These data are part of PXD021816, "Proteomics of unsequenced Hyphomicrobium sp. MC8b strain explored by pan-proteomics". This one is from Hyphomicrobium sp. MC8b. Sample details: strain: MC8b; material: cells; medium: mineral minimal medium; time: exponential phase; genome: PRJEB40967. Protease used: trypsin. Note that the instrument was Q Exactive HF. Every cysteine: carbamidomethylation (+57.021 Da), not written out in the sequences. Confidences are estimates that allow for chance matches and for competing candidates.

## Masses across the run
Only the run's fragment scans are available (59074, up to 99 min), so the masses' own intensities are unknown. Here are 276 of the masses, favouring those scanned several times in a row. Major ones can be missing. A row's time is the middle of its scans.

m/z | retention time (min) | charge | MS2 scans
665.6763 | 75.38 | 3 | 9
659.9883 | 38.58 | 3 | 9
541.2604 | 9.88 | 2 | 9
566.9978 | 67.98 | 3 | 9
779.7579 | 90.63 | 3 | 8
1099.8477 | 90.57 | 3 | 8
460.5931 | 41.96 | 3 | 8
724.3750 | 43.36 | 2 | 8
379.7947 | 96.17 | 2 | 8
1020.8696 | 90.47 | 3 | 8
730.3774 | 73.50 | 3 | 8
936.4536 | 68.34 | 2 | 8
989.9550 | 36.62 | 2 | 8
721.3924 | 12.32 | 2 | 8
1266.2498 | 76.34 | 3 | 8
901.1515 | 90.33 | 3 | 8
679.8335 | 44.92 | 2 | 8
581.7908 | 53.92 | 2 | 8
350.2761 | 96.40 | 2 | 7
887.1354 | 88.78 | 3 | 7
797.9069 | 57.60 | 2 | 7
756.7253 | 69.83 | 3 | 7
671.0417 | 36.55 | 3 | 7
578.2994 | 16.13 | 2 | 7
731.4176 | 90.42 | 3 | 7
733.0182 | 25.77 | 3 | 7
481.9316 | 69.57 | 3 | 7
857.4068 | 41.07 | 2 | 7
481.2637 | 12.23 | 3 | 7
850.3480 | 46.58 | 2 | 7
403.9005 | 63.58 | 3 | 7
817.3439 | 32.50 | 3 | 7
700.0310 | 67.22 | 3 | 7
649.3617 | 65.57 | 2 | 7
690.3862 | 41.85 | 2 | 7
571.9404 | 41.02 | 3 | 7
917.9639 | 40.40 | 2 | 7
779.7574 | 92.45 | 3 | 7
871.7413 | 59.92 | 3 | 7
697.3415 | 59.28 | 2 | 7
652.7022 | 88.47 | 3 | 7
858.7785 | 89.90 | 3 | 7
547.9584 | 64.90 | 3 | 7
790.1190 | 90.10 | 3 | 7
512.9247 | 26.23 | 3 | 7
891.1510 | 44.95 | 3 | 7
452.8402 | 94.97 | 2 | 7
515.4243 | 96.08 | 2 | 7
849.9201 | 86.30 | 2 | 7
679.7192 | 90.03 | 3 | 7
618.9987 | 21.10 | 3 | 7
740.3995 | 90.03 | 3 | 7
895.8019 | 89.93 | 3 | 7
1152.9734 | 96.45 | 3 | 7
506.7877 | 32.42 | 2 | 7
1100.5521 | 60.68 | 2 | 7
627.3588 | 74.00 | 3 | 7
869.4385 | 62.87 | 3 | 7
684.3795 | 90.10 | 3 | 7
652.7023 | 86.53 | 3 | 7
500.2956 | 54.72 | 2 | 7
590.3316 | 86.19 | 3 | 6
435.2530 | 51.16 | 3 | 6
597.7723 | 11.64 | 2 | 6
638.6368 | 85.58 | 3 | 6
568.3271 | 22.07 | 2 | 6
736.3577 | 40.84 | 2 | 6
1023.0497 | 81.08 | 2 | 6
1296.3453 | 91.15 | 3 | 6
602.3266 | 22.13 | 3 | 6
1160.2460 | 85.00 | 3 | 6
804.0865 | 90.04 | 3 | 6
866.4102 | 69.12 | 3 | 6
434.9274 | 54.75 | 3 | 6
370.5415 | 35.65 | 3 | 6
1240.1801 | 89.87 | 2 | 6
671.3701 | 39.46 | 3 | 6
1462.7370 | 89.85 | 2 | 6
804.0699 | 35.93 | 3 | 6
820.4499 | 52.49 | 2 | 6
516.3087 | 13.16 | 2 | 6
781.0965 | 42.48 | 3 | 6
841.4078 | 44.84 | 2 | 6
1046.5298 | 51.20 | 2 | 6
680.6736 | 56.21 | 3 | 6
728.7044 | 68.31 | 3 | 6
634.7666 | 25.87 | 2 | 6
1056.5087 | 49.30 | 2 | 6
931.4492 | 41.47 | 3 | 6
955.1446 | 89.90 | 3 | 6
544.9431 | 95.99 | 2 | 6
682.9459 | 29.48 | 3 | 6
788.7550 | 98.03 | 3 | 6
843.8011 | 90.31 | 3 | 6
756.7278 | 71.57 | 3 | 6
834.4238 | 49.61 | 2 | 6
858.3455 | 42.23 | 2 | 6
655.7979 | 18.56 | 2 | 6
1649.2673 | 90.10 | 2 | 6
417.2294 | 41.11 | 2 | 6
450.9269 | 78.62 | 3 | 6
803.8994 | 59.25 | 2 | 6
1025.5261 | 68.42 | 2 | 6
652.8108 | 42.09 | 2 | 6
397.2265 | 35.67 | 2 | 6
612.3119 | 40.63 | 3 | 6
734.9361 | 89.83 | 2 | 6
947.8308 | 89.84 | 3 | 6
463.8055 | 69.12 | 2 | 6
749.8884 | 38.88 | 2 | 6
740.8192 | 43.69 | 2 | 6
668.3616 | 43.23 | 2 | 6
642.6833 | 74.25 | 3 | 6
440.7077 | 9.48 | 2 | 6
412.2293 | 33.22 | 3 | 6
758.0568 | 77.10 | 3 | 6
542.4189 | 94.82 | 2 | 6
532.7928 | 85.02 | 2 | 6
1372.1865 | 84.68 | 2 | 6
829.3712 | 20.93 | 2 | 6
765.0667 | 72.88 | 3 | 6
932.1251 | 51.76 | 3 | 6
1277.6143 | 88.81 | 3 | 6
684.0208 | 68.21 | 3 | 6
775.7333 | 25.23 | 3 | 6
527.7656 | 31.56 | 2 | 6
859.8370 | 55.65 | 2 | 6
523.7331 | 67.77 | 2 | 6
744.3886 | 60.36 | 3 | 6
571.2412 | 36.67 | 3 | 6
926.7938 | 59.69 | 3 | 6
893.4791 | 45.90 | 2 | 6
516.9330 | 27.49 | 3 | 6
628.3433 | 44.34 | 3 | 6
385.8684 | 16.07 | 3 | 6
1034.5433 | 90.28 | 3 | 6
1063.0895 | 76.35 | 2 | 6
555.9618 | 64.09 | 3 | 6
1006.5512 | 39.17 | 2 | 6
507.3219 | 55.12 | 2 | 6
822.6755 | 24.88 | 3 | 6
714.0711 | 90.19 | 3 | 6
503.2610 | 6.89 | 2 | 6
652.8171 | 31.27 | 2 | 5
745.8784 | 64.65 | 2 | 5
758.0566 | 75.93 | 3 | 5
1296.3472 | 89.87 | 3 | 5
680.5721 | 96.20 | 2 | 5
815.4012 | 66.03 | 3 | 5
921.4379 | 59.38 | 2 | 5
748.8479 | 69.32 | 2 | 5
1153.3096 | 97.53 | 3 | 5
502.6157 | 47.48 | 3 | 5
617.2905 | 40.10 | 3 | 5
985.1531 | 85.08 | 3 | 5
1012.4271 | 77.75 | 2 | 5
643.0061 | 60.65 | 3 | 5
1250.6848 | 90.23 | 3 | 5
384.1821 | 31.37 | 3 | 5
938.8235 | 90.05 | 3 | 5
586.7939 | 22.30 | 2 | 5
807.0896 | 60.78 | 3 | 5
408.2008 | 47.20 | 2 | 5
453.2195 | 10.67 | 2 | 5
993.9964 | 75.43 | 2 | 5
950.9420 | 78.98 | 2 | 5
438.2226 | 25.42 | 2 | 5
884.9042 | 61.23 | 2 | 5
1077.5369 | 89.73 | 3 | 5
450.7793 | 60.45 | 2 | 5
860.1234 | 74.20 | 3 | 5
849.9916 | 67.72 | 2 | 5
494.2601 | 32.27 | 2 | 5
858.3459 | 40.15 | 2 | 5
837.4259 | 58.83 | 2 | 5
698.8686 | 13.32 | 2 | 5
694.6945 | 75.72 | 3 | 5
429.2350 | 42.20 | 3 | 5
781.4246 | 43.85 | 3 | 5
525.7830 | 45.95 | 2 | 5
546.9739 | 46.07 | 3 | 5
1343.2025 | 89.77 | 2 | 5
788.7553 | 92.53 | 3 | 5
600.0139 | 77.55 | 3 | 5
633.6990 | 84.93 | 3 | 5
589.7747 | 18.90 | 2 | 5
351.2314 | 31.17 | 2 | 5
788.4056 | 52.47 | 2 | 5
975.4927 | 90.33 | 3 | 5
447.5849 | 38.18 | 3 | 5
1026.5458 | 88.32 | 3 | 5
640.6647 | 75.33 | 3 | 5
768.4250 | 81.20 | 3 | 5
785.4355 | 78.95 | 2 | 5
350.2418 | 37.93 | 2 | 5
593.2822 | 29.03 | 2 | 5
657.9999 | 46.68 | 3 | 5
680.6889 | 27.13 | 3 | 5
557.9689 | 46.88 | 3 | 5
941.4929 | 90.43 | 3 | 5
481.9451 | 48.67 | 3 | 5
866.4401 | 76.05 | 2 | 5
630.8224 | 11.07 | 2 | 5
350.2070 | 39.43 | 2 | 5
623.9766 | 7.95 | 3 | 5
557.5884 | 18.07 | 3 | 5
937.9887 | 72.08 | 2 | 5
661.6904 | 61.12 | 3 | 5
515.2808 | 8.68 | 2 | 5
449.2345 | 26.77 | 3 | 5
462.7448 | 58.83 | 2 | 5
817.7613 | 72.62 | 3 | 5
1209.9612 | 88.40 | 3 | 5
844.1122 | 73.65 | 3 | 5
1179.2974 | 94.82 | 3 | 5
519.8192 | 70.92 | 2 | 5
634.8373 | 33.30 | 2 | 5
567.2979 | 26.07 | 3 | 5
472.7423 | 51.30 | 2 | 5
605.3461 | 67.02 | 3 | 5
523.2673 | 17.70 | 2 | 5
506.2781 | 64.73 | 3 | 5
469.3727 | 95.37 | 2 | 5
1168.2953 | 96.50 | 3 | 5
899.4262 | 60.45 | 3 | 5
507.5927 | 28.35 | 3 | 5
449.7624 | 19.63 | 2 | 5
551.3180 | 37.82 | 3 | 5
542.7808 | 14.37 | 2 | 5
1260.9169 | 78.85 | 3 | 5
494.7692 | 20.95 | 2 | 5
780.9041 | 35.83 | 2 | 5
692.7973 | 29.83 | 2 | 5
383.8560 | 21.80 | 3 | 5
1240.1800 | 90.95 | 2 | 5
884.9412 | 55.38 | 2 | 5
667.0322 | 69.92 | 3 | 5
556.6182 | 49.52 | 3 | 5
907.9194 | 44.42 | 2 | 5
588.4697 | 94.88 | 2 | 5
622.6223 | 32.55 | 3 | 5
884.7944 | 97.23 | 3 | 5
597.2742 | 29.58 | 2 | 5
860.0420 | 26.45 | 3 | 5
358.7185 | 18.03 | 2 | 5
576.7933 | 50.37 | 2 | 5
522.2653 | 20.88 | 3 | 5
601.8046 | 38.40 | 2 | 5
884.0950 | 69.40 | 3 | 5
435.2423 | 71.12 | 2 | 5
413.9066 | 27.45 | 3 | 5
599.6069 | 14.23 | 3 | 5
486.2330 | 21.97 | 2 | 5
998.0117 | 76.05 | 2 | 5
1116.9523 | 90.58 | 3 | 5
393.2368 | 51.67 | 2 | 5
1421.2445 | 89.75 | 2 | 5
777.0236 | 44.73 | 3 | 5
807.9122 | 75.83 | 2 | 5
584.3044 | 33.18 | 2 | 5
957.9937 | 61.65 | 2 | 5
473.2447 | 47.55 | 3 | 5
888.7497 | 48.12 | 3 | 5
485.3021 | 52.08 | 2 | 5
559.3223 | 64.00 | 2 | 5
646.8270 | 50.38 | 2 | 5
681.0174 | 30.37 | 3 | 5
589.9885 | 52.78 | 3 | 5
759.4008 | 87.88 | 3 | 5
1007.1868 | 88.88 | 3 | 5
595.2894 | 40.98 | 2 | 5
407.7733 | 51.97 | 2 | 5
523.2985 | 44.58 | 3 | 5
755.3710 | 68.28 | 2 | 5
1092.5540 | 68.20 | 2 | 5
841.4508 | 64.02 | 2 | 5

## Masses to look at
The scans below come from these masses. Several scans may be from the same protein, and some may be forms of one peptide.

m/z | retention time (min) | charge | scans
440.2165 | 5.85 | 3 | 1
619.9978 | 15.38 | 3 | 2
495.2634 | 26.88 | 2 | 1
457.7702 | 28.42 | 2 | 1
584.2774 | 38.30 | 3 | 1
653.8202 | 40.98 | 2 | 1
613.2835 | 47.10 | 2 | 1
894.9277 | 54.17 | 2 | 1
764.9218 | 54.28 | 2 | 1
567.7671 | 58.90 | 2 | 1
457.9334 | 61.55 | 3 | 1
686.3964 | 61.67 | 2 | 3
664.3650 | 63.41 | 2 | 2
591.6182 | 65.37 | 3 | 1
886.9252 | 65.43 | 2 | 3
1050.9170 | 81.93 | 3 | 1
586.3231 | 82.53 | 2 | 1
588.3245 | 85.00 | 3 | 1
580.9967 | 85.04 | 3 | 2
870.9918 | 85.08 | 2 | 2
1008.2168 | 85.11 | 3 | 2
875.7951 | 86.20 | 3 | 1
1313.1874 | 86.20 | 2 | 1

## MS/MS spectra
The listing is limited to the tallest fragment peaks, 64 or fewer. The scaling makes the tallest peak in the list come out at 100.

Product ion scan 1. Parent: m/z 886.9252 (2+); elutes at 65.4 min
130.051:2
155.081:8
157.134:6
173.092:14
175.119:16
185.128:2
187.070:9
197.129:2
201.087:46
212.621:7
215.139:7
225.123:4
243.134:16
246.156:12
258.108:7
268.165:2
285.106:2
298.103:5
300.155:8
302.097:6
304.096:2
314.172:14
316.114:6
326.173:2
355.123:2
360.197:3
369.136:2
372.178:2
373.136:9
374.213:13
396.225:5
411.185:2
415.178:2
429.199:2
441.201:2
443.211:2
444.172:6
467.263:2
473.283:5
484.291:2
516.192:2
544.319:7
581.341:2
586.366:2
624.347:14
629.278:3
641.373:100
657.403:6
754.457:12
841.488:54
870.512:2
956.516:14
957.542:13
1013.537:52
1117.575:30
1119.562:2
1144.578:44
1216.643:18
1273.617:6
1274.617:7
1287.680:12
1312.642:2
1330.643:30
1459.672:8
Marked peaks:
mz,ion
175.119,y1 +R
246.156,y2 +A
374.213,y3 +Q
544.319,y5 +GL
641.373,y6 +P
754.457,y7 +L
841.488,y8 +S
956.516,y9 +D
1013.537,y10 +G
1144.578,y11 +M
1273.617,y12 +E
1330.643,y13 +G
1459.672,y14 +E
201.087,b2 +AE
314.172,b3 +L
443.211,b4 +E
629.278,b6 +GE
624.347,y6-NH3
1312.642,y13-H2O
173.092,a2
155.081,int(PG)
187.070,int(EG)
215.139,int(EL-CO)
225.123,int(EL-H2O)
243.134,int(EL)
268.165,int(LPG)
298.103,int(EGE-H2O)
300.155,int(LEG)
304.096,int(MGD)
316.114,int(EGE)
372.178,int(ELE)
396.225,int(PGLQ)
429.199,int(ELEG)
467.263,int(PGLQA)
1274.617,y12+i
Possible identities:
1. AELEGEMGDSLPGLQAR, probability 0.99
From: Protein RecA (recA, A0A1I7N369, Hyphomicrobium facile)

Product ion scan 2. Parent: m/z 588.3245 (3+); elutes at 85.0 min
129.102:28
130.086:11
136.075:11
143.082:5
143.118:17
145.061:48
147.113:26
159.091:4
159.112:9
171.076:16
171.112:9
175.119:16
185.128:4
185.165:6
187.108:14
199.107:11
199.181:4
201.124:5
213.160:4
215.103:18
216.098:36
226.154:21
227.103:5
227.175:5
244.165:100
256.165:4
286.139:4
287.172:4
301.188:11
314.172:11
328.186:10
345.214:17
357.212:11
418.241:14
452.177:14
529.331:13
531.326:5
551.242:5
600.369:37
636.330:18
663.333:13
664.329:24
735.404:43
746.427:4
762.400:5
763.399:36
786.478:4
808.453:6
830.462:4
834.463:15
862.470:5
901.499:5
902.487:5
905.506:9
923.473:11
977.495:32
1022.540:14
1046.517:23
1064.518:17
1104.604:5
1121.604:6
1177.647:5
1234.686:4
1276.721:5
Marked peaks:
mz,ion
147.113,y1 +K
244.165,y2 +P
345.214,y3 +T
529.331,y5 +AL
600.369,y6 +A
786.478,y8 +SV
901.499,y9 +D
145.061,b2 +SG
216.098,b3 +A
452.177,b5 +VD[Cation:Na]
551.242,b6 +V
664.329,b7 +L
763.399,b8 +V
862.470,b9 +V
977.495,b10 +D
1064.518,b11 +S
129.102,y1-H2O
130.086,y1-NH3
226.154,y2-H2O
328.186,y3-NH3
256.165,y5-H2O(2+)
1046.517,b11-H2O
636.330,a7
735.404,a8
143.082,int(AA)
143.118,int(AV-CO)
159.112,int(SV-CO)
171.112,int(AV)
185.128,int(AL)
185.165,int(VL-CO)
187.108,int(SV)
199.107,int(TP)
213.160,int(VL)
215.103,int(VD)
314.172,int(VVD)
357.212,int(AALT)
Possible identities:
1. SGAVDVLVVDSVAALTPK, carrying a sodium ion in place of a proton (+21.982 Da) at an undetermined site, probability 0.90
From: Protein RecA (recA, A0A1I7N369, Hyphomicrobium facile)

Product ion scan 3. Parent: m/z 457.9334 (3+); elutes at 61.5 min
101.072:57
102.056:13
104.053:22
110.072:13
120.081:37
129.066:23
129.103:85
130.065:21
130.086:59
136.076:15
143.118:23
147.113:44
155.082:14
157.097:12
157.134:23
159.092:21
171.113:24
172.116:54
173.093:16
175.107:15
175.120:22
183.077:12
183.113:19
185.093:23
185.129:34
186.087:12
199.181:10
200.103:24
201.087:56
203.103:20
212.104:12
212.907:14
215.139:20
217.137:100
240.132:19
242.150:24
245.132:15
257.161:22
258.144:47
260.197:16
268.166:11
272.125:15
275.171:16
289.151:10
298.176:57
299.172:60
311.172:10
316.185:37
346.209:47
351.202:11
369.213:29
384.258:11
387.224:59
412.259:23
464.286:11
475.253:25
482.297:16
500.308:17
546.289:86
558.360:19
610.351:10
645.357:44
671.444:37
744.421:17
Marked peaks:
mz,ion
147.113,y1 +K
275.171,y2 +Q
346.209,y3 +A
475.253,y4 +E
546.289,y5 +A
645.357,y6 +V
744.421,y7 +V
203.103,b2 +TT
316.185,b3 +L
387.224,b4 +A
500.308,b5 +L
129.103,y1-H2O
130.086,y1-NH3
257.161,y2-H2O
258.144,y2-NH3
185.093,b2-H2O
298.176,b3-H2O
369.213,b4-H2O
482.297,b5-H2O
610.351,b6-H2O
175.107,a2
272.125,int(AEA)
101.072,Q immonium
102.056,E immonium
Possible identities:
1. TTLALQVVAEAQK, probability 0.99
From: Protein RecA (recA, A0A1I7N369, Hyphomicrobium facile)

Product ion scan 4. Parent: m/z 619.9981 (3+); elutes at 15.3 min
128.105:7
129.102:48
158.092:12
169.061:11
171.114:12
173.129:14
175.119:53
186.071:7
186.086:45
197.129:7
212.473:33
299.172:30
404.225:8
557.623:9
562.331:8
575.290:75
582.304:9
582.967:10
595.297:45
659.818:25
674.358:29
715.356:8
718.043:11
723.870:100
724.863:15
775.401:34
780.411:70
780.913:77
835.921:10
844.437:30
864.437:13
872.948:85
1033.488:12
Marked peaks:
mz,ion
175.119,y1 +R
404.225,y3 +QT
575.290,y5 +GN
674.358,y6 +V
775.401,y7 +T
1033.488,y9 +EE
595.297,y10(2+) +R
659.818,y11(2+) +E
723.870,y12(2+) +K
780.411,y13(2+) +I
844.437,y14(2+) +Q
872.948,y15(2+) +G
582.304,y15(3+)
171.114,b2 +IG
299.172,b3 +Q
158.092,y1-NH3
715.356,y12-NH3(2+)
835.921,y14-NH3(2+)
864.437,y15-NH3(2+)
186.086,int(GQ)
780.913,y13(2+)+i
Possible identities:
1. IGQIKEREETVGNQTR, probability 0.99
From: Protein RecA (recA, A0A1I7N369, Hyphomicrobium facile)

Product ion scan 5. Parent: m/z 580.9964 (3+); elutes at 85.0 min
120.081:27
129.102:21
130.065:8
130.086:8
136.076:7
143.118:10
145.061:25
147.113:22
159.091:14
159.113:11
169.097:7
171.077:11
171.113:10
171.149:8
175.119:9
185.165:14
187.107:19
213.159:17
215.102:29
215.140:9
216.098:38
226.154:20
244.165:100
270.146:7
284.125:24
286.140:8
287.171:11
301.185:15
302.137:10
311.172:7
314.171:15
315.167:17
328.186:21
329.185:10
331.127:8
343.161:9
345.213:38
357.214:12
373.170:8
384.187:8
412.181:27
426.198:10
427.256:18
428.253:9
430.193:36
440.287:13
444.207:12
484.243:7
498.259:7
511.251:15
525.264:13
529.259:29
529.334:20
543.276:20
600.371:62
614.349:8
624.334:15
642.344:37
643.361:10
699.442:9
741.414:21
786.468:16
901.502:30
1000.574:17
Against scan 2, this peptide measures about 21.98 Da lighter. Recurring here: that scan's b3, y1, y2, y3, y5, y6, y8 and y9. Moved by the same mass: scan 2's b5 to 430.193, b6 to 529.259, b7 to 642.344, b8 to 741.414.
Marked peaks:
mz,ion
147.113,y1 +K
244.165,y2 +P
345.213,y3 +T
529.334,y5 +AL
600.371,y6 +A
699.442,y7 +V
786.468,y8 +S
901.502,y9 +D
1000.574,y10 +V
145.061,b2 +SG
216.098,b3 +A
315.167,b4 +V
430.193,b5 +D
529.259,b6 +V
642.344,b7 +L
741.414,b8 +V
129.102,y1-H2O
130.086,y1-NH3
226.154,y2-H2O
328.186,y3-NH3
440.287,y4-H2O
412.181,b5-H2O
511.251,b6-H2O
624.334,b7-H2O
287.171,a4
614.349,a7
143.118,int(AV-CO)
159.113,int(SV-CO)
169.097,int(SV-H2O)
171.113,int(AV)
185.165,int(VL-CO)
187.107,int(SV)
213.159,int(VL)
215.102,int(VD)
215.140,int(LT)
284.125,int(VDS-H2O)
286.140,int(AVD)
302.137,int(VDS)
314.171,int(VDV)
343.161,int(GAVD)
357.214,int(AALT)
373.170,int(DSVA)
427.256,int(VDVL)
Possible identities:
1. SGAVDVLVVDSVAALTPK, probability 0.99
From: Protein RecA (recA, A0A1I7N369, Hyphomicrobium facile)

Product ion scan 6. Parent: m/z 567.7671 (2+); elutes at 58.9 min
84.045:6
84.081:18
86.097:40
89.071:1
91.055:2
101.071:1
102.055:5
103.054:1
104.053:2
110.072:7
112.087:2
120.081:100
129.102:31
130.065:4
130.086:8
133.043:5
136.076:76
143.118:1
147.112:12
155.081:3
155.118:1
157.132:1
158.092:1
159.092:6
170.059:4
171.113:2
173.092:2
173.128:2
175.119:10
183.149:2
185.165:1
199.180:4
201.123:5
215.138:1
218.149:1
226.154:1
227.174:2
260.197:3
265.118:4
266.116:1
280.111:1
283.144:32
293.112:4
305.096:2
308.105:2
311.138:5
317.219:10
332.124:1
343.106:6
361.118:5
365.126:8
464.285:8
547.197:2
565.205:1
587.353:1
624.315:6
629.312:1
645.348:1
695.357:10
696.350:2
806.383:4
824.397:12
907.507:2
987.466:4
Marked peaks:
mz,ion
147.112,y1 +K
260.197,y2 +L
317.219,y3 +G
464.285,y4 +F
624.315,y5 +C
695.357,y6 +A
824.397,y7 +E
987.466,y8 +Y
311.138,b2 +FY
129.102,y1-H2O
130.086,y1-NH3
806.383,y7-H2O
283.144,a2
143.118,int(GL-CO)
171.113,int(GL)
265.118,int(YE-CO)
280.111,int(CF-CO)
293.112,int(YE)
308.105,int(CF)
343.106,int(EAC-H2O)
361.118,int(EAC)
365.126,int(CFG)
84.045,E-H2O immonium
84.081,K-NH3 immonium
86.097,L/I immonium
102.055,E immonium
120.081,F immonium
133.043,C(cam) immonium
136.076,Y immonium
Possible identities:
1. FYEACFGLK, probability 0.99
From: Aldoketomutase (SAMN04488557_3360, A0A1I7NT28, Hyphomicrobium facile)

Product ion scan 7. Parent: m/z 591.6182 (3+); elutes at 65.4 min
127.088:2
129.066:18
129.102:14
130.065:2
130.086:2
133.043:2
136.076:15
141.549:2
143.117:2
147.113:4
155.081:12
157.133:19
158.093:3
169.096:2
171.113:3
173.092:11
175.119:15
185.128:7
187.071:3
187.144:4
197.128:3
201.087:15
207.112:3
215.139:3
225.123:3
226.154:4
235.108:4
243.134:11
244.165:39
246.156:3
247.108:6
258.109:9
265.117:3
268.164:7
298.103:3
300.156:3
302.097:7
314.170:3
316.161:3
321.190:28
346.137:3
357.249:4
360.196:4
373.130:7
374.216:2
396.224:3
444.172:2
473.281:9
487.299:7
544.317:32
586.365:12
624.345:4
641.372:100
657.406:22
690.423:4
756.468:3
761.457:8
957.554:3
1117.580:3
Same neutral mass as scan 1, at another charge and at about the same time. The peaks in common include that scan's b2, b3, y1, y2, y3, y5 and y6.
Marked peaks:
mz,ion
175.119,y1 +R
246.156,y2 +A
374.216,y3 +Q
487.299,y4 +L
544.317,y5 +G
641.372,y6 +P
321.190,y6(2+)
201.087,b2 +AE
314.170,b3 +L
158.093,y1-NH3
624.345,y6-NH3
173.092,a2
127.088,int(PG-CO)
143.117,int(GL-CO)
155.081,int(PG)
171.113,int(GL)
187.071,int(EG)
215.139,int(EL-CO)
225.123,int(EL-H2O)
243.134,int(EL)
268.164,int(LPG)
300.156,int(LEG)
396.224,int(PGLQ)
Possible identities:
1. AELEGEMGDSLPGLQAR, probability 0.90
From: Protein RecA (recA, A0A1I7N369, Hyphomicrobium facile)
Probable second peptide in the scan: GAEYAVSFLPK, charge 2, m/z 591.31; its peaks: b2 129.066, y1 147.113, y2 244.165, b3 258.109, y3 357.249, y6 690.423, y7 761.457

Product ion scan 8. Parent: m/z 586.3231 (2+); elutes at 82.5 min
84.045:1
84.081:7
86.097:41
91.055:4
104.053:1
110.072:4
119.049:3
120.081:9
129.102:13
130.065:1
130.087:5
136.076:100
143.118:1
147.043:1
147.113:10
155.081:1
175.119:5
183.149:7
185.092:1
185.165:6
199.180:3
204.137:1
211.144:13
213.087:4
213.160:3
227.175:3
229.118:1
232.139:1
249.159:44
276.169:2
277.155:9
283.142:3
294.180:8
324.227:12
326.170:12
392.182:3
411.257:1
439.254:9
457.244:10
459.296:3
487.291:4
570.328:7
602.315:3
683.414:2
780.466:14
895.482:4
Marked peaks:
mz,ion
147.113,y1 +K
294.180,y2 +F
457.244,y3 +Y
570.328,y4 +L
683.414,y5 +L
780.466,y6 +P
895.482,y7 +D
277.155,b2 +YL
392.182,b3 +D
602.315,b5 +PL
129.102,y1-H2O
130.087,y1-NH3
276.169,y2-H2O
249.159,a2
183.149,int(PL-CO)
185.092,int(DP-CO)
199.180,int(LL-CO)
211.144,int(PL)
213.087,int(DP)
227.175,int(LL)
229.118,int(LD)
324.227,int(PLL)
326.170,int(LDP)
439.254,int(LDPL)
487.291,int(PLLY)
84.081,K-NH3 immonium
86.097,L/I immonium
120.081,F immonium
136.076,Y immonium
Possible identities:
1. YLDPLLYFK, probability 0.99
From: Serine acetyltransferase (SAMN04488557_4049, A0A1I7NWI5, Hyphomicrobium facile)

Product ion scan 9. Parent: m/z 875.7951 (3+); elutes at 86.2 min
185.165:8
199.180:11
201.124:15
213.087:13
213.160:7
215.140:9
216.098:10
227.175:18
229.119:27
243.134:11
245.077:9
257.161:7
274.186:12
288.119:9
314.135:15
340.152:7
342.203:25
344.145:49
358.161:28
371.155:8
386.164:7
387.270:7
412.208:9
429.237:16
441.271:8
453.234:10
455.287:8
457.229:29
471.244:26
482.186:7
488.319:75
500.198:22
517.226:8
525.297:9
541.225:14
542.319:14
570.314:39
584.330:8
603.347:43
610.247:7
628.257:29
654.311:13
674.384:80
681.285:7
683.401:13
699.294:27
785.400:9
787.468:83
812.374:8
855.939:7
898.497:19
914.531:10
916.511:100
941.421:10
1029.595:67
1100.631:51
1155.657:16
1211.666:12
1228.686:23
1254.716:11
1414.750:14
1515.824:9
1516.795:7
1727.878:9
Marked peaks:
mz,ion
274.186,y2 +VR
387.270,y3 +L
488.319,y4 +T
603.347,y5 +D
674.384,y6 +A
787.468,y7 +I
916.511,y8 +E
1029.595,y9 +L
1100.631,y10 +A
1228.686,y11 +Q
1414.750,y13 +GE
1727.878,y16 +PDT
229.119,b2 +VE
344.145,b3 +D
457.229,b4 +L
570.314,b5 +L
683.401,b6 +I
898.497,b8 +SQ
257.161,y2-NH3
1211.666,y11-NH3
855.939,y16-NH3(2+)
201.124,a2
429.237,a4
542.319,a5
185.165,int(LV-CO)
199.180,int(LL-CO)
213.087,int(PD)
213.160,int(LV)
215.140,int(TL)
216.098,int(SQ)
227.175,int(LL)
243.134,int(LE)
245.077,int(ED)
288.119,int(TGE)
314.135,int(PDT)
340.152,int(EDL-H2O)
342.203,int(DLL)
358.161,int(EDL)
371.155,int(PDTG)
386.164,int(GEQA)
455.287,int(DLLI)
471.244,int(EDLL)
500.198,int(PDTGE)
628.257,int(PDTGEQ)
Possible identities:
1. VEDLLISQPDTGEQALEIADTLVR, probability 0.99
From: a variant or close relative of Protein RecA (recA, A0A1I7N369, Hyphomicrobium facile)

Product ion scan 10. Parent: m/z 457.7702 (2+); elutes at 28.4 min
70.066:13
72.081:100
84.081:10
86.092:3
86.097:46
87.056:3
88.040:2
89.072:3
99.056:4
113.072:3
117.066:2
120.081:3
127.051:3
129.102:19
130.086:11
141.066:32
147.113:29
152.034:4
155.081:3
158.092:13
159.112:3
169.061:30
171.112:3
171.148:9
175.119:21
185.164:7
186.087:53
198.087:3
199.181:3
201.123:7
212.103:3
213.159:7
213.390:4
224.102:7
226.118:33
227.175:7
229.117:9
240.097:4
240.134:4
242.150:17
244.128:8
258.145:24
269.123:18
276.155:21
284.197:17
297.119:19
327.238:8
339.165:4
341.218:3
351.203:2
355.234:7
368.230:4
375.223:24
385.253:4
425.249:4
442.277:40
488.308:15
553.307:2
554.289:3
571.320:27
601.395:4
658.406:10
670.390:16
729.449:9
Marked peaks:
mz,ion
147.113,y1 +K
276.155,y2 +E
375.223,y3 +V
488.308,y4 +I
601.395,y5 +L
658.406,y6 +G
729.449,y7 +A
186.087,b2 +AN
129.102,y1-H2O
130.086,y1-NH3
258.145,y2-H2O
169.061,b2-NH3
240.097,b3-NH3
297.119,b4-NH3
158.092,a2
171.112,int(GL)
185.164,int(IV-CO)
199.181,int(LI-CO)
201.123,int(VE-CO)
213.159,int(IV)
227.175,int(LI)
229.117,int(VE)
242.150,int(AGL)
284.197,int(GLI)
355.234,int(AGLI)
72.081,V immonium
84.081,K-NH3 immonium
86.097,L/I immonium
87.056,N immonium
Possible identities:
1. ANAGLIVEK, probability 0.99
From: Protein RecA (recA, A0A1I7N369, Hyphomicrobium facile)

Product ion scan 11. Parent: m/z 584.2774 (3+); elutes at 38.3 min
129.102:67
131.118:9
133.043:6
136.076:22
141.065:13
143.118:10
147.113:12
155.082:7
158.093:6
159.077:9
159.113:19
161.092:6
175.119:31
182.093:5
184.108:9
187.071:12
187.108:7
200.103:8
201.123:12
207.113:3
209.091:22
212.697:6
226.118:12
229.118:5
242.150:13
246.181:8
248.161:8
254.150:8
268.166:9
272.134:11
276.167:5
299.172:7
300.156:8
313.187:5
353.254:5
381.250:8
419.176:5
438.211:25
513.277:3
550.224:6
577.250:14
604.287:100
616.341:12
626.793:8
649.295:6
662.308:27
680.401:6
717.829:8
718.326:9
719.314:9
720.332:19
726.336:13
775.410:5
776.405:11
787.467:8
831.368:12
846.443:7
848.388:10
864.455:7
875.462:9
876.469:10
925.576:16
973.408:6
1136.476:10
Marked peaks:
mz,ion
175.119,y1 +R
276.167,y2 +T
604.287,y5 +PAC
719.314,y6 +D
438.211,y7(2+) +R
626.793,y10(2+) +VYD
662.308,y11(2+) +A
726.336,y12(2+) +Q
187.071,b2 +AD
300.156,b3 +L
158.093,y1-NH3
973.408,y8-NH3
1136.476,y9-NH3
717.829,y12-NH3(2+)
159.077,a2
200.103,int(QA)
201.123,int(DL-CO)
229.118,int(DL)
242.150,int(LQ)
272.134,int(DR)
299.172,int(QAV)
313.187,int(LQA)
550.224,int(YDRD)
133.043,C(cam) immonium
136.076,Y immonium
718.326,y12-NH3(2+)+i
Possible identities:
1. ADLQAVYDRDPACTR, probability 0.99
From: Serine acetyltransferase (SAMN04488557_4049, A0A1I7NWI5, Hyphomicrobium facile)

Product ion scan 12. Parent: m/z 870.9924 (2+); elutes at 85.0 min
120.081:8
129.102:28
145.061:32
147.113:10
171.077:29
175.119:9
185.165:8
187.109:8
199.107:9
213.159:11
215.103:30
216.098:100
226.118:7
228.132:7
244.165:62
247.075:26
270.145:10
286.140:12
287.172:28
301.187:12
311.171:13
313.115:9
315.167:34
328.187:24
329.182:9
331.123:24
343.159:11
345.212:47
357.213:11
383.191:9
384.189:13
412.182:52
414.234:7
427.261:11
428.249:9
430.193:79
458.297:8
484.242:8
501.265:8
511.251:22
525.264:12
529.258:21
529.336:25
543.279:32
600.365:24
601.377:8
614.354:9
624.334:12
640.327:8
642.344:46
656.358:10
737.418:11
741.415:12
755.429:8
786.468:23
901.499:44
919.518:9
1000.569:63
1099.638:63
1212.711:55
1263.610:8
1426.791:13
Same neutral mass as scan 5, in a different charge state and at about the same time. Shared peaks include scan 5's y1, y2, y3, y5, y6, y8, y9 and y10.
Marked peaks:
mz,ion
147.113,y1 +K
244.165,y2 +P
345.212,y3 +T
458.297,y4 +L
529.336,y5 +A
600.365,y6 +A
786.468,y8 +SV
901.499,y9 +D
1000.569,y10 +V
1099.638,y11 +V
1212.711,y12 +L
145.061,b2 +SG
216.098,b3 +A
315.167,b4 +V
430.193,b5 +D
529.258,b6 +V
642.344,b7 +L
741.415,b8 +V
129.102,y1-H2O
328.187,y3-NH3
412.182,b5-H2O
511.251,b6-H2O
624.334,b7-H2O
287.172,a4
501.265,a6
614.354,a7
185.165,int(VL-CO)
187.109,int(SV)
199.107,int(TP)
213.159,int(VL)
215.103,int(VD)
228.132,int(GAV)
286.140,int(AVD)
329.182,int(SVAA)
343.159,int(GAVD)
357.213,int(AALT)
Possible identities:
1. SGAVDVLVVDSVAALTPK, probability 0.99
From: Protein RecA (recA, A0A1I7N369, Hyphomicrobium facile)

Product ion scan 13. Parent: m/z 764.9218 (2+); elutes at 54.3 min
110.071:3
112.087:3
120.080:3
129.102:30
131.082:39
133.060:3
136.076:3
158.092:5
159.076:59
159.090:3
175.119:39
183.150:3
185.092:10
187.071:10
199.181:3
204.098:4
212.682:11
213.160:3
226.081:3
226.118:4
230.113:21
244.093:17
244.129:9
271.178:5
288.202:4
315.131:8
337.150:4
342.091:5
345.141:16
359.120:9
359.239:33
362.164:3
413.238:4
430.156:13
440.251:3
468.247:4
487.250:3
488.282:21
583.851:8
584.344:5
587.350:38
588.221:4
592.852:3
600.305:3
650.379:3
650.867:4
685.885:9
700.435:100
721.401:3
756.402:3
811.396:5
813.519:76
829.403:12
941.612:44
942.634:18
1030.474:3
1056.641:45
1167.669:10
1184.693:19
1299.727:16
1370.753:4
Marked peaks:
mz,ion
175.119,y1 +R
288.202,y2 +L
359.239,y3 +A
488.282,y4 +E
587.350,y5 +V
700.435,y6 +I
813.519,y7 +I
941.612,y8 +K
1056.641,y9 +D
1184.693,y10 +Q
592.852,y10(2+)
1299.727,y11 +D
1370.753,y12 +A
685.885,y12(2+)
721.401,y13(2+) +A
159.076,b2 +SA
230.113,b3 +A
345.141,b4 +D
588.221,b6 +QD
829.403,b8 +KI
158.092,y1-NH3
271.178,y2-NH3
1167.669,y10-NH3
583.851,y10-H2O(2+)
584.344,y10-NH3(2+)
811.396,b8-H2O
131.082,a2
756.402,precursor-NH3(2+)
187.071,int(AD)
213.160,int(IV)
244.093,int(DQ)
244.129,int(DK)
315.131,int(ADQ)
359.120,int(DQD)
413.238,int(IVEA)
430.156,int(ADQD)
112.087,R-NH3 immonium
Possible identities:
1. SAADQDKIIVEALR, probability 0.99
From: Ferric uptake regulation protein (fur, A0A1I7MYL1, Hyphomicrobium facile)

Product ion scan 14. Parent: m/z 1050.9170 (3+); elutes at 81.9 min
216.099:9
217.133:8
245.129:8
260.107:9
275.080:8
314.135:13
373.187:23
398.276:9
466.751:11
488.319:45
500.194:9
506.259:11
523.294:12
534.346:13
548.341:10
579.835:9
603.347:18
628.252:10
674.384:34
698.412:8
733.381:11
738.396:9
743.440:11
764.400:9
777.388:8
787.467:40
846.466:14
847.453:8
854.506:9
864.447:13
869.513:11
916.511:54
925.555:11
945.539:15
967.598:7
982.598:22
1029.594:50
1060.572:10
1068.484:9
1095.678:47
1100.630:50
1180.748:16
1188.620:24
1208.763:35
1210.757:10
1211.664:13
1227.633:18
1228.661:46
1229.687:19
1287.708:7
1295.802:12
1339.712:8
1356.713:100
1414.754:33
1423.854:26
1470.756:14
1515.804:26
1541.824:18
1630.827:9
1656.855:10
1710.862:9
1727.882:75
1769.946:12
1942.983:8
Relative to scan 9, the neutral mass is about 525.37 Da heavier. Recurring here: that scan's y5, y6, y7, y8, y9, y10, y13 and y16. Moved by the same mass: scan 9's b3 to 869.513 (b8 here), b4 to 982.598 (b9 here), b5 to 1095.678 (b10 here), b6 to 1208.763 (b11 here), b8 to 1423.854 (b13 here).
Marked peaks:
mz,ion
488.319,y4
603.347,y5 +D
674.384,y6 +A
787.467,y7 +I
916.511,y8 +E
1029.594,y9 +L
1100.630,y10 +A
1414.754,y13 +GEQ
1515.804,y14 +T
1630.827,y15 +D
1727.882,y16 +P
864.447,y16(2+)
1942.983,y18 +SQ
398.276,b4
869.513,b8
982.598,b9 +L
1095.678,b10 +L
548.341,b10(2+)
1208.763,b11 +I
1295.802,b12 +S
1423.854,b13 +Q
1211.664,y11-NH3
1339.712,y12-H2O
1710.862,y16-NH3
216.099,int(SQ)
314.135,int(PDT)
Possible identities:
1. KLGVKVEDLLISQPDTGEQALEIADTLVR, probability 0.99
From: a variant or close relative of Protein RecA (recA, A0A1I7N369, Hyphomicrobium facile)

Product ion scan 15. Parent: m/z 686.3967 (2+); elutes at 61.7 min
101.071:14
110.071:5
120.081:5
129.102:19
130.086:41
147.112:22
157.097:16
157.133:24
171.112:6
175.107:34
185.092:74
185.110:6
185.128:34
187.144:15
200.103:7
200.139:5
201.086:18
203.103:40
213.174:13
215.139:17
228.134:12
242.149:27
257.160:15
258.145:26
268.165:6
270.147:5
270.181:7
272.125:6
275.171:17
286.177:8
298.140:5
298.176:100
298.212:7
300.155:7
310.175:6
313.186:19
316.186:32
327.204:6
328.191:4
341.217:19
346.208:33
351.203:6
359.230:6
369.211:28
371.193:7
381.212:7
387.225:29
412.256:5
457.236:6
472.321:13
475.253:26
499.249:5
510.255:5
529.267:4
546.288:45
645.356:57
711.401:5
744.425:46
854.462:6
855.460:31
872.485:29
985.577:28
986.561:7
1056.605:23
Same neutral mass as scan 3, at another charge and at about the same time. Recurring here: that scan's b4, y1, y2, y3, y4, y5, y6 and y7.
Marked peaks:
mz,ion
147.112,y1 +K
275.171,y2 +Q
346.208,y3 +A
475.253,y4 +E
546.288,y5 +A
645.356,y6 +V
744.425,y7 +V
872.485,y8 +Q
985.577,y9 +L
1056.605,y10 +A
203.103,b2 +TT
316.186,b3 +L
387.225,b4 +A
129.102,y1-H2O
130.086,y1-NH3
257.160,y2-H2O
258.145,y2-NH3
457.236,y4-H2O
529.267,y5-NH3
855.460,y8-NH3
185.092,b2-H2O
298.176,b3-H2O
369.211,b4-H2O
175.107,a2
359.230,a4
157.133,int(LA-CO)
171.112,int(VA)
185.128,int(LA)
187.144,int(TL-CO)
200.103,int(AQ)
200.139,int(QV-CO)
201.086,int(AE)
215.139,int(TL)
228.134,int(QV)
242.149,int(LQ)
268.165,int(TLA-H2O)
270.181,int(VVA)
272.125,int(AEA)
286.177,int(TLA)
298.212,int(LAL)
300.155,int(VAE)
313.186,int(ALQ)
327.204,int(QVV)
341.217,int(LQV)
371.193,int(VAEA)
412.256,int(ALQV)
101.071,Q immonium
Possible identities:
1. TTLALQVVAEAQK, probability 0.99
From: Protein RecA (recA, A0A1I7N369, Hyphomicrobium facile)

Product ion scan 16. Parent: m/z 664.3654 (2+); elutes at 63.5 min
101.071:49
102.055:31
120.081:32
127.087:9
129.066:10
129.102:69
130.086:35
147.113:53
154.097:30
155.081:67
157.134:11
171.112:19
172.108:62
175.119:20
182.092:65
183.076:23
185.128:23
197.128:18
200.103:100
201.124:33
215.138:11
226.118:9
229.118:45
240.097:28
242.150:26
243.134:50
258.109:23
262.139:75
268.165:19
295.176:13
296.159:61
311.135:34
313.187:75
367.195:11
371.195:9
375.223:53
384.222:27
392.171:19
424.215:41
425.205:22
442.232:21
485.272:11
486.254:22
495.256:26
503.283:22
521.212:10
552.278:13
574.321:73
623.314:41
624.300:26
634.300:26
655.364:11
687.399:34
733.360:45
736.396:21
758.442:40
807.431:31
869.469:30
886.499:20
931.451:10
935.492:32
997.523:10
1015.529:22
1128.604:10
Marked peaks:
mz,ion
147.113,y1 +K
262.139,y2 +D
375.223,y3 +I
503.283,y4 +Q
574.321,y5 +A
687.399,y6 +L
758.442,y7 +A
886.499,y8 +Q
1015.529,y9 +E
200.103,b2 +QA
313.187,b3 +L
442.232,b4 +E
129.102,y1-H2O
130.086,y1-NH3
485.272,y4-H2O
486.254,y4-NH3
869.469,y8-NH3
997.523,y9-H2O
182.092,b2-H2O
183.076,b2-NH3
295.176,b3-H2O
296.159,b3-NH3
424.215,b4-H2O
425.205,b4-NH3
552.278,b5-H2O
623.314,b6-H2O
624.300,b6-NH3
736.396,b7-H2O
807.431,b8-H2O
935.492,b9-H2O
101.071,a1
172.108,a2
655.364,precursor-H2O(2+)
157.134,int(AL-CO)
185.128,int(AL)
201.124,int(ID-CO)
215.138,int(LE-CO)
229.118,int(ID)
240.097,int(EQ-H2O)
242.150,int(QI)
243.134,int(LE)
258.109,int(EQ)
371.195,int(LEQ)
384.222,int(QALA)
102.055,E immonium
Possible identities:
1. QALEQALAQIDK, probability 0.99
From: Protein RecA (recA, A0A1I7N369, Hyphomicrobium facile)

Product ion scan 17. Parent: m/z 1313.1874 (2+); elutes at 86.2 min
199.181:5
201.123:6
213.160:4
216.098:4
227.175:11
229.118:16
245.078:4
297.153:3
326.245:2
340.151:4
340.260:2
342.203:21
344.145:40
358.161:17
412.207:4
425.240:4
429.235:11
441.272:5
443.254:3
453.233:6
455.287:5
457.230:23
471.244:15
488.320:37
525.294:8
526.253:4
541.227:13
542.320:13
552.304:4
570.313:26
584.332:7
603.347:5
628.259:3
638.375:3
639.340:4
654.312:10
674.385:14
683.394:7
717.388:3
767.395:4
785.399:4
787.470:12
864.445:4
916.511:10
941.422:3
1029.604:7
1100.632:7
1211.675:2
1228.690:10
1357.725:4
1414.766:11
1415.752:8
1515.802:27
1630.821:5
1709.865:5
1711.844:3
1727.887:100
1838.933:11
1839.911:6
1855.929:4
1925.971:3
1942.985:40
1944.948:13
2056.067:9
Same neutral mass as scan 9, at another charge and at about the same time. The peaks in common include that scan's y6, y7, y8, y9, y10, y11, y13 and y16.
Marked peaks:
mz,ion
488.320,y4
603.347,y5 +D
674.385,y6 +A
787.470,y7 +I
916.511,y8 +E
1029.604,y9 +L
1100.632,y10 +A
1228.690,y11 +Q
1357.725,y12 +E
1414.766,y13 +G
1515.802,y14 +T
1630.821,y15 +D
1727.887,y16 +P
864.445,y16(2+)
1855.929,y17 +Q
1942.985,y18 +S
2056.067,y19 +I
229.118,b2 +VE
344.145,b3 +D
457.230,b4 +L
570.313,b5 +L
683.394,b6 +I
1709.865,b16
1211.675,y11-NH3
552.304,b5-H2O
201.123,a2
429.235,a4
542.320,a5
199.181,int(LL-CO)
213.160,int(LV)
216.098,int(SQ)
227.175,int(LL)
245.078,int(ED)
340.151,int(EDL-H2O)
340.260,int(LLI)
342.203,int(DLL)
358.161,int(EDL)
455.287,int(DLLI)
471.244,int(EDLL)
628.259,int(PDTGEQ)
Possible identities:
1. VEDLLISQPDTGEQALEIADTLVR, probability 0.99
From: a variant or close relative of Protein RecA (recA, A0A1I7N369, Hyphomicrobium facile)

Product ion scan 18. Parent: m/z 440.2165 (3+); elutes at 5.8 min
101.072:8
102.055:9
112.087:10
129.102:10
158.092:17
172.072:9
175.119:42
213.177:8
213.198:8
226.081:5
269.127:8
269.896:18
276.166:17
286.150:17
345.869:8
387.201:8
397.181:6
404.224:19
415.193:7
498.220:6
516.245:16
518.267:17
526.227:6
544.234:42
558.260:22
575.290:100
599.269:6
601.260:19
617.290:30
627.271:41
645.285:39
Compared with scan 4, this peptide measures about 539.34 Da lighter. Shared peaks include that scan's y1, y3 and y5.
Marked peaks:
mz,ion
175.119,y1 +R
276.166,y2 +T
404.224,y3 +Q
518.267,y4 +N
575.290,y5 +G
286.150,b2 +ER
415.193,b3 +E
544.234,b4 +E
645.285,b5 +T
158.092,y1-NH3
558.260,y5-NH3
269.127,b2-NH3
397.181,b3-H2O
526.227,b4-H2O
627.271,b5-H2O
102.055,a1
387.201,a3
617.290,a5
172.072,int(GN)
101.072,Q immonium
112.087,R-NH3 immonium
Possible identities:
1. EREETVGNQTR, probability 0.99
From: Protein RecA (recA, A0A1I7N369, Hyphomicrobium facile)

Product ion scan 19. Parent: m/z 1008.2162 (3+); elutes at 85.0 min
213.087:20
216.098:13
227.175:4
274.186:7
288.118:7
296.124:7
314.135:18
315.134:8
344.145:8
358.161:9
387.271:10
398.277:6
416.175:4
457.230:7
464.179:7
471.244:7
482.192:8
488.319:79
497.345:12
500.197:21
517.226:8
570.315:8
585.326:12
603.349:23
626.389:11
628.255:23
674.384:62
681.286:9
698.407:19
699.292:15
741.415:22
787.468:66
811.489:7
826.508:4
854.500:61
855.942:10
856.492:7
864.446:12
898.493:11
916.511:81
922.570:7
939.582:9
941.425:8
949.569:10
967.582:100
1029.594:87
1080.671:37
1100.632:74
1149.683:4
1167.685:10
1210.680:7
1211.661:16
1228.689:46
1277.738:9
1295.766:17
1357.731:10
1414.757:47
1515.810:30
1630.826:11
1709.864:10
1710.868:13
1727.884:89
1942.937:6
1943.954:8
Against scan 14, this peptide measures about 128.10 Da lighter. Shared peaks include scan 14's y8, y9, y10, y13, y14, y15, y16 and y16(2+). Shifted by that mass: scan 14's b8 to 741.415 (b7 here), b9 to 854.500 (b8 here), b10 to 967.582 (b9 here), b11 to 1080.671 (b10 here), b13 to 1295.766 (b12 here).
Marked peaks:
mz,ion
274.186,y2 +VR
387.271,y3 +L
488.319,y4 +T
603.349,y5 +D
674.384,y6 +A
787.468,y7 +I
916.511,y8 +E
1029.594,y9 +L
1100.632,y10 +A
1228.689,y11 +Q
1357.731,y12 +E
1414.757,y13 +G
1515.810,y14 +T
1630.826,y15 +D
1727.884,y16 +P
864.446,y16(2+)
398.277,b4
497.345,b5 +V
626.389,b6 +E
741.415,b7 +D
854.500,b8 +L
967.582,b9 +L
1080.671,b10 +I
1295.766,b12 +SQ
898.493,y8-H2O
1210.680,y11-H2O
1211.661,y11-NH3
1709.864,y16-H2O
1710.868,y16-NH3
949.569,b9-H2O
1149.683,b11-H2O
1277.738,b12-H2O
826.508,a8
213.087,int(PD)
216.098,int(SQ)
227.175,int(LL)
288.118,int(TGE)
296.124,int(PDT-H2O)
314.135,int(PDT)
344.145,int(VED)
358.161,int(EDL)
416.175,int(TGEQ)
457.230,int(VEDL)
471.244,int(EDLL)
500.197,int(PDTGE)
628.255,int(PDTGEQ)
Possible identities:
1. LGVKVEDLLISQPDTGEQALEIADTLVR, probability 0.99
From: a variant or close relative of Protein RecA (recA, A0A1I7N369, Hyphomicrobium facile)

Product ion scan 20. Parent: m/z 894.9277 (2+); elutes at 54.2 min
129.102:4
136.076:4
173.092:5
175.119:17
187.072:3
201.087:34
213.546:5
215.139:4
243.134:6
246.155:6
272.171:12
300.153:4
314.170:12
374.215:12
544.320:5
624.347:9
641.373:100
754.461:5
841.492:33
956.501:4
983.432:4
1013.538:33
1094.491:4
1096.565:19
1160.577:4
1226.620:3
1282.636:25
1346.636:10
Against scan 1, this peptide measures about 16.00 Da heavier. Shared peaks include scan 1's y2, y3, y5, y6, y7, y8, y9 and y10. Shifted by that mass: that scan's y11 to 1160.577, y13 to 1346.636.
Marked peaks:
mz,ion
175.119,y1 +R
246.155,y2 +A
374.215,y3 +Q
544.320,y5 +GL
641.373,y6 +P
754.461,y7 +L
841.492,y8 +S
956.501,y9 +D
1013.538,y10 +G
1160.577,y11 +M[Oxidation]
1346.636,y13 +GE
201.087,b2 +AE
314.170,b3 +L
624.347,y6-NH3
1282.636,y13-CH4SO
173.092,a2
187.072,int(EG)
215.139,int(EL-CO)
243.134,int(EL)
300.153,int(LEG)
Possible identities:
1. AELEGEM[Oxidation]GDSLPGLQAR, probability 0.99
From: Protein RecA (recA, A0A1I7N369, Hyphomicrobium facile)

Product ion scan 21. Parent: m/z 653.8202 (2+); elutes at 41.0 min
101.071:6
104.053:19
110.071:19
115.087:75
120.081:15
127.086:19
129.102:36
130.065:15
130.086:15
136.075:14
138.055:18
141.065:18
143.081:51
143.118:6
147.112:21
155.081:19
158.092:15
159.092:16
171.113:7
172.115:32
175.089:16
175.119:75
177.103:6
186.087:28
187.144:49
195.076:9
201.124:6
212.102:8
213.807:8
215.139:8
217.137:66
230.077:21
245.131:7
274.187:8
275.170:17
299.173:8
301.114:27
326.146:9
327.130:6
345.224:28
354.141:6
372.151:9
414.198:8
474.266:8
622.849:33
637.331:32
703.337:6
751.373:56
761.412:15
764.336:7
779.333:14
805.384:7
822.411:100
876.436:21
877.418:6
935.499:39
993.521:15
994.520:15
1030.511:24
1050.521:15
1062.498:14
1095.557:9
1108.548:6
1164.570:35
Marked peaks:
mz,ion
175.119,y1 +R
274.187,y2 +V
345.224,y3 +A
474.266,y4 +E
637.331,y5 +Y
751.373,y6 +N
822.411,y7 +A
935.499,y8 +L
1050.521,y9 +D
1164.570,y11 +GG
143.081,b2 +AA
372.151,b5 +GGD
158.092,y1-NH3
805.384,y7-NH3
354.141,b5-H2O
115.087,a2
143.118,int(AV-CO)
171.113,int(AV)
186.087,int(AN)
230.077,int(GGD)
299.173,int(LAN)
301.114,int(AGGD)
414.198,int(DLAN)
136.075,Y immonium
Possible identities:
1. AAGGDLANYEAVR, probability 0.99

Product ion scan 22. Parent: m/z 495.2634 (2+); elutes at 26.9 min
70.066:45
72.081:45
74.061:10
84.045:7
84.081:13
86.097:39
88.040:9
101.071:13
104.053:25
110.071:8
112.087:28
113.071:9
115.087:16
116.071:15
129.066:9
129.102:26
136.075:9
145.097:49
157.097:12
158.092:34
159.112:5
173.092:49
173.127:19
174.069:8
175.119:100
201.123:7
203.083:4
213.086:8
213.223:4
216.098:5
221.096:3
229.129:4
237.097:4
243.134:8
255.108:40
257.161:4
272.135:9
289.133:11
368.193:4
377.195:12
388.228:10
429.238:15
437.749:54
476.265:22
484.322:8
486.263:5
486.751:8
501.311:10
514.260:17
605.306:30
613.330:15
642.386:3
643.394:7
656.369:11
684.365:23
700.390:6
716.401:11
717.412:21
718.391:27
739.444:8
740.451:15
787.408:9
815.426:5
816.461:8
Marked peaks:
mz,ion
175.119,y1 +R
377.195,y3 +AM
476.265,y4 +V
605.306,y5 +E
718.391,y6 +L
437.749,y7(2+) +R
272.135,b2 +DR
514.260,b4 +LE
613.330,b5 +V
684.365,b6 +A
158.092,y1-NH3
289.133,y2-NH3
429.238,y7-NH3(2+)
255.108,b2-NH3
368.193,b3-NH3
88.040,a1
486.263,a4
656.369,a6
486.751,precursor-NH3(2+)
203.083,int(AM)
243.134,int(LE)
72.081,V immonium
84.045,E-H2O immonium
86.097,L/I immonium
104.053,M immonium
112.087,R-NH3 immonium
Possible identities:
1. DRLEVAMR, probability 0.99
From: Biopolymer transport protein ExbB/TolQ (SAMN04488557_2643, A0A1I7NMA2, Hyphomicrobium facile)

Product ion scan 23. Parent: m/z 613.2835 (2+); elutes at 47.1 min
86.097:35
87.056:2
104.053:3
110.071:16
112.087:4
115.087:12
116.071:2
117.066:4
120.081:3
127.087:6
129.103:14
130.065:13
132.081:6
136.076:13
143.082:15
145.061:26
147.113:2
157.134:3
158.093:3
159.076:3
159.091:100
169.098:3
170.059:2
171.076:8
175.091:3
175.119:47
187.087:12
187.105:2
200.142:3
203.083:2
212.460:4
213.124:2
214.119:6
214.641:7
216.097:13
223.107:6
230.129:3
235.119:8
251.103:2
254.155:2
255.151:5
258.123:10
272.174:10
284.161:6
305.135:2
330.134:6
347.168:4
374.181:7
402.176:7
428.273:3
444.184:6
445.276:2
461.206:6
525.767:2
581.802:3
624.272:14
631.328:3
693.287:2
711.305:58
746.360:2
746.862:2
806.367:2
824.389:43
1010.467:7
Marked peaks:
mz,ion
175.119,y1 +R
347.168,y3 +GD
461.206,y4 +N
624.272,y5 +Y
711.305,y6 +S
824.389,y7 +L
1010.467,y8 +W
145.061,b2 +SG
216.097,b3 +A
402.176,b4 +W
158.093,y1-NH3
444.184,y4-NH3
117.066,a2
374.181,a4
223.107,int(SY-CO)
230.129,int(AW-CO)
251.103,int(SY)
258.123,int(AW)
86.097,L/I immonium
87.056,N immonium
112.087,R-NH3 immonium
136.076,Y immonium
159.091,W immonium
Possible identities:
1. SGAWLSYNGDR, probability 0.99
From: Protein RecA (recA, A0A1I7N369, Hyphomicrobium facile)

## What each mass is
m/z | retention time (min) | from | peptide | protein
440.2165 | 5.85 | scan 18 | EREETVGNQTR | recA
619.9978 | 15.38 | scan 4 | IGQIKEREETVGNQTR | recA
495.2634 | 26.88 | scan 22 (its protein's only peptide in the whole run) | DRLEVAMR | Biopolymer transport protein ExbB/TolQ (A0A1I7NMA2) (rests on one peptide)
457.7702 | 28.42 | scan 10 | ANAGLIVEK | recA
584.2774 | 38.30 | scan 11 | ADLQAVYDRDPACTR | Serine acetyltransferase (A0A1I7NWI5)
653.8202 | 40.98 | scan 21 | AAGGDLANYEAVR | -
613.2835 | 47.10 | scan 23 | SGAWLSYNGDR | recA
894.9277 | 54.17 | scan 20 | AELEGEM[Oxidation]GDSLPGLQAR | recA
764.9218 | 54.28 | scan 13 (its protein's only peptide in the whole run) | SAADQDKIIVEALR | fur (rests on one peptide)
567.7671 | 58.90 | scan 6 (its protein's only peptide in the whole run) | FYEACFGLK | Aldoketomutase (A0A1I7NT28) (rests on one peptide)
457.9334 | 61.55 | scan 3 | TTLALQVVAEAQK | recA
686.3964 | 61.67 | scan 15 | TTLALQVVAEAQK | recA
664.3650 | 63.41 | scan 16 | QALEQALAQIDK | recA
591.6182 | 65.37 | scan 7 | AELEGEMGDSLPGLQAR | recA
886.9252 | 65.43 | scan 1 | AELEGEMGDSLPGLQAR | recA
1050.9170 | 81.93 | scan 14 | KLGVKVEDLLISQPDTGEQALEIADTLVR | a variant or close relative of recA
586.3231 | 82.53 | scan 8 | YLDPLLYFK | Serine acetyltransferase (A0A1I7NWI5)
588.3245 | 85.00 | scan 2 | SGAVDVLVVDSVAALTPK plus a sodium ion in place of a proton (+21.982 Da), site not determined | recA
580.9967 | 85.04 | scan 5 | SGAVDVLVVDSVAALTPK | recA
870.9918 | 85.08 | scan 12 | SGAVDVLVVDSVAALTPK | recA
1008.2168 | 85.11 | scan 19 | LGVKVEDLLISQPDTGEQALEIADTLVR | a variant or close relative of recA
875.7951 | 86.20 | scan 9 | VEDLLISQPDTGEQALEIADTLVR | a variant or close relative of recA
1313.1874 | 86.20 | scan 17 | VEDLLISQPDTGEQALEIADTLVR | a variant or close relative of recA

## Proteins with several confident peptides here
- Scans 1, 2, 3, 4, 5, 7, 9, 10, 12, 14, 15, 16, 17, 18, 19, 20 and 23: 11 peptides of Protein RecA (recA, A0A1I7N369, Hyphomicrobium facile) or of its close relatives.
- Scans 8 and 11: 2 peptides of Serine acetyltransferase (SAMN04488557_4049, A0A1I7NWI5, Hyphomicrobium facile). These scans cover residues 91-114 of its 275 residues.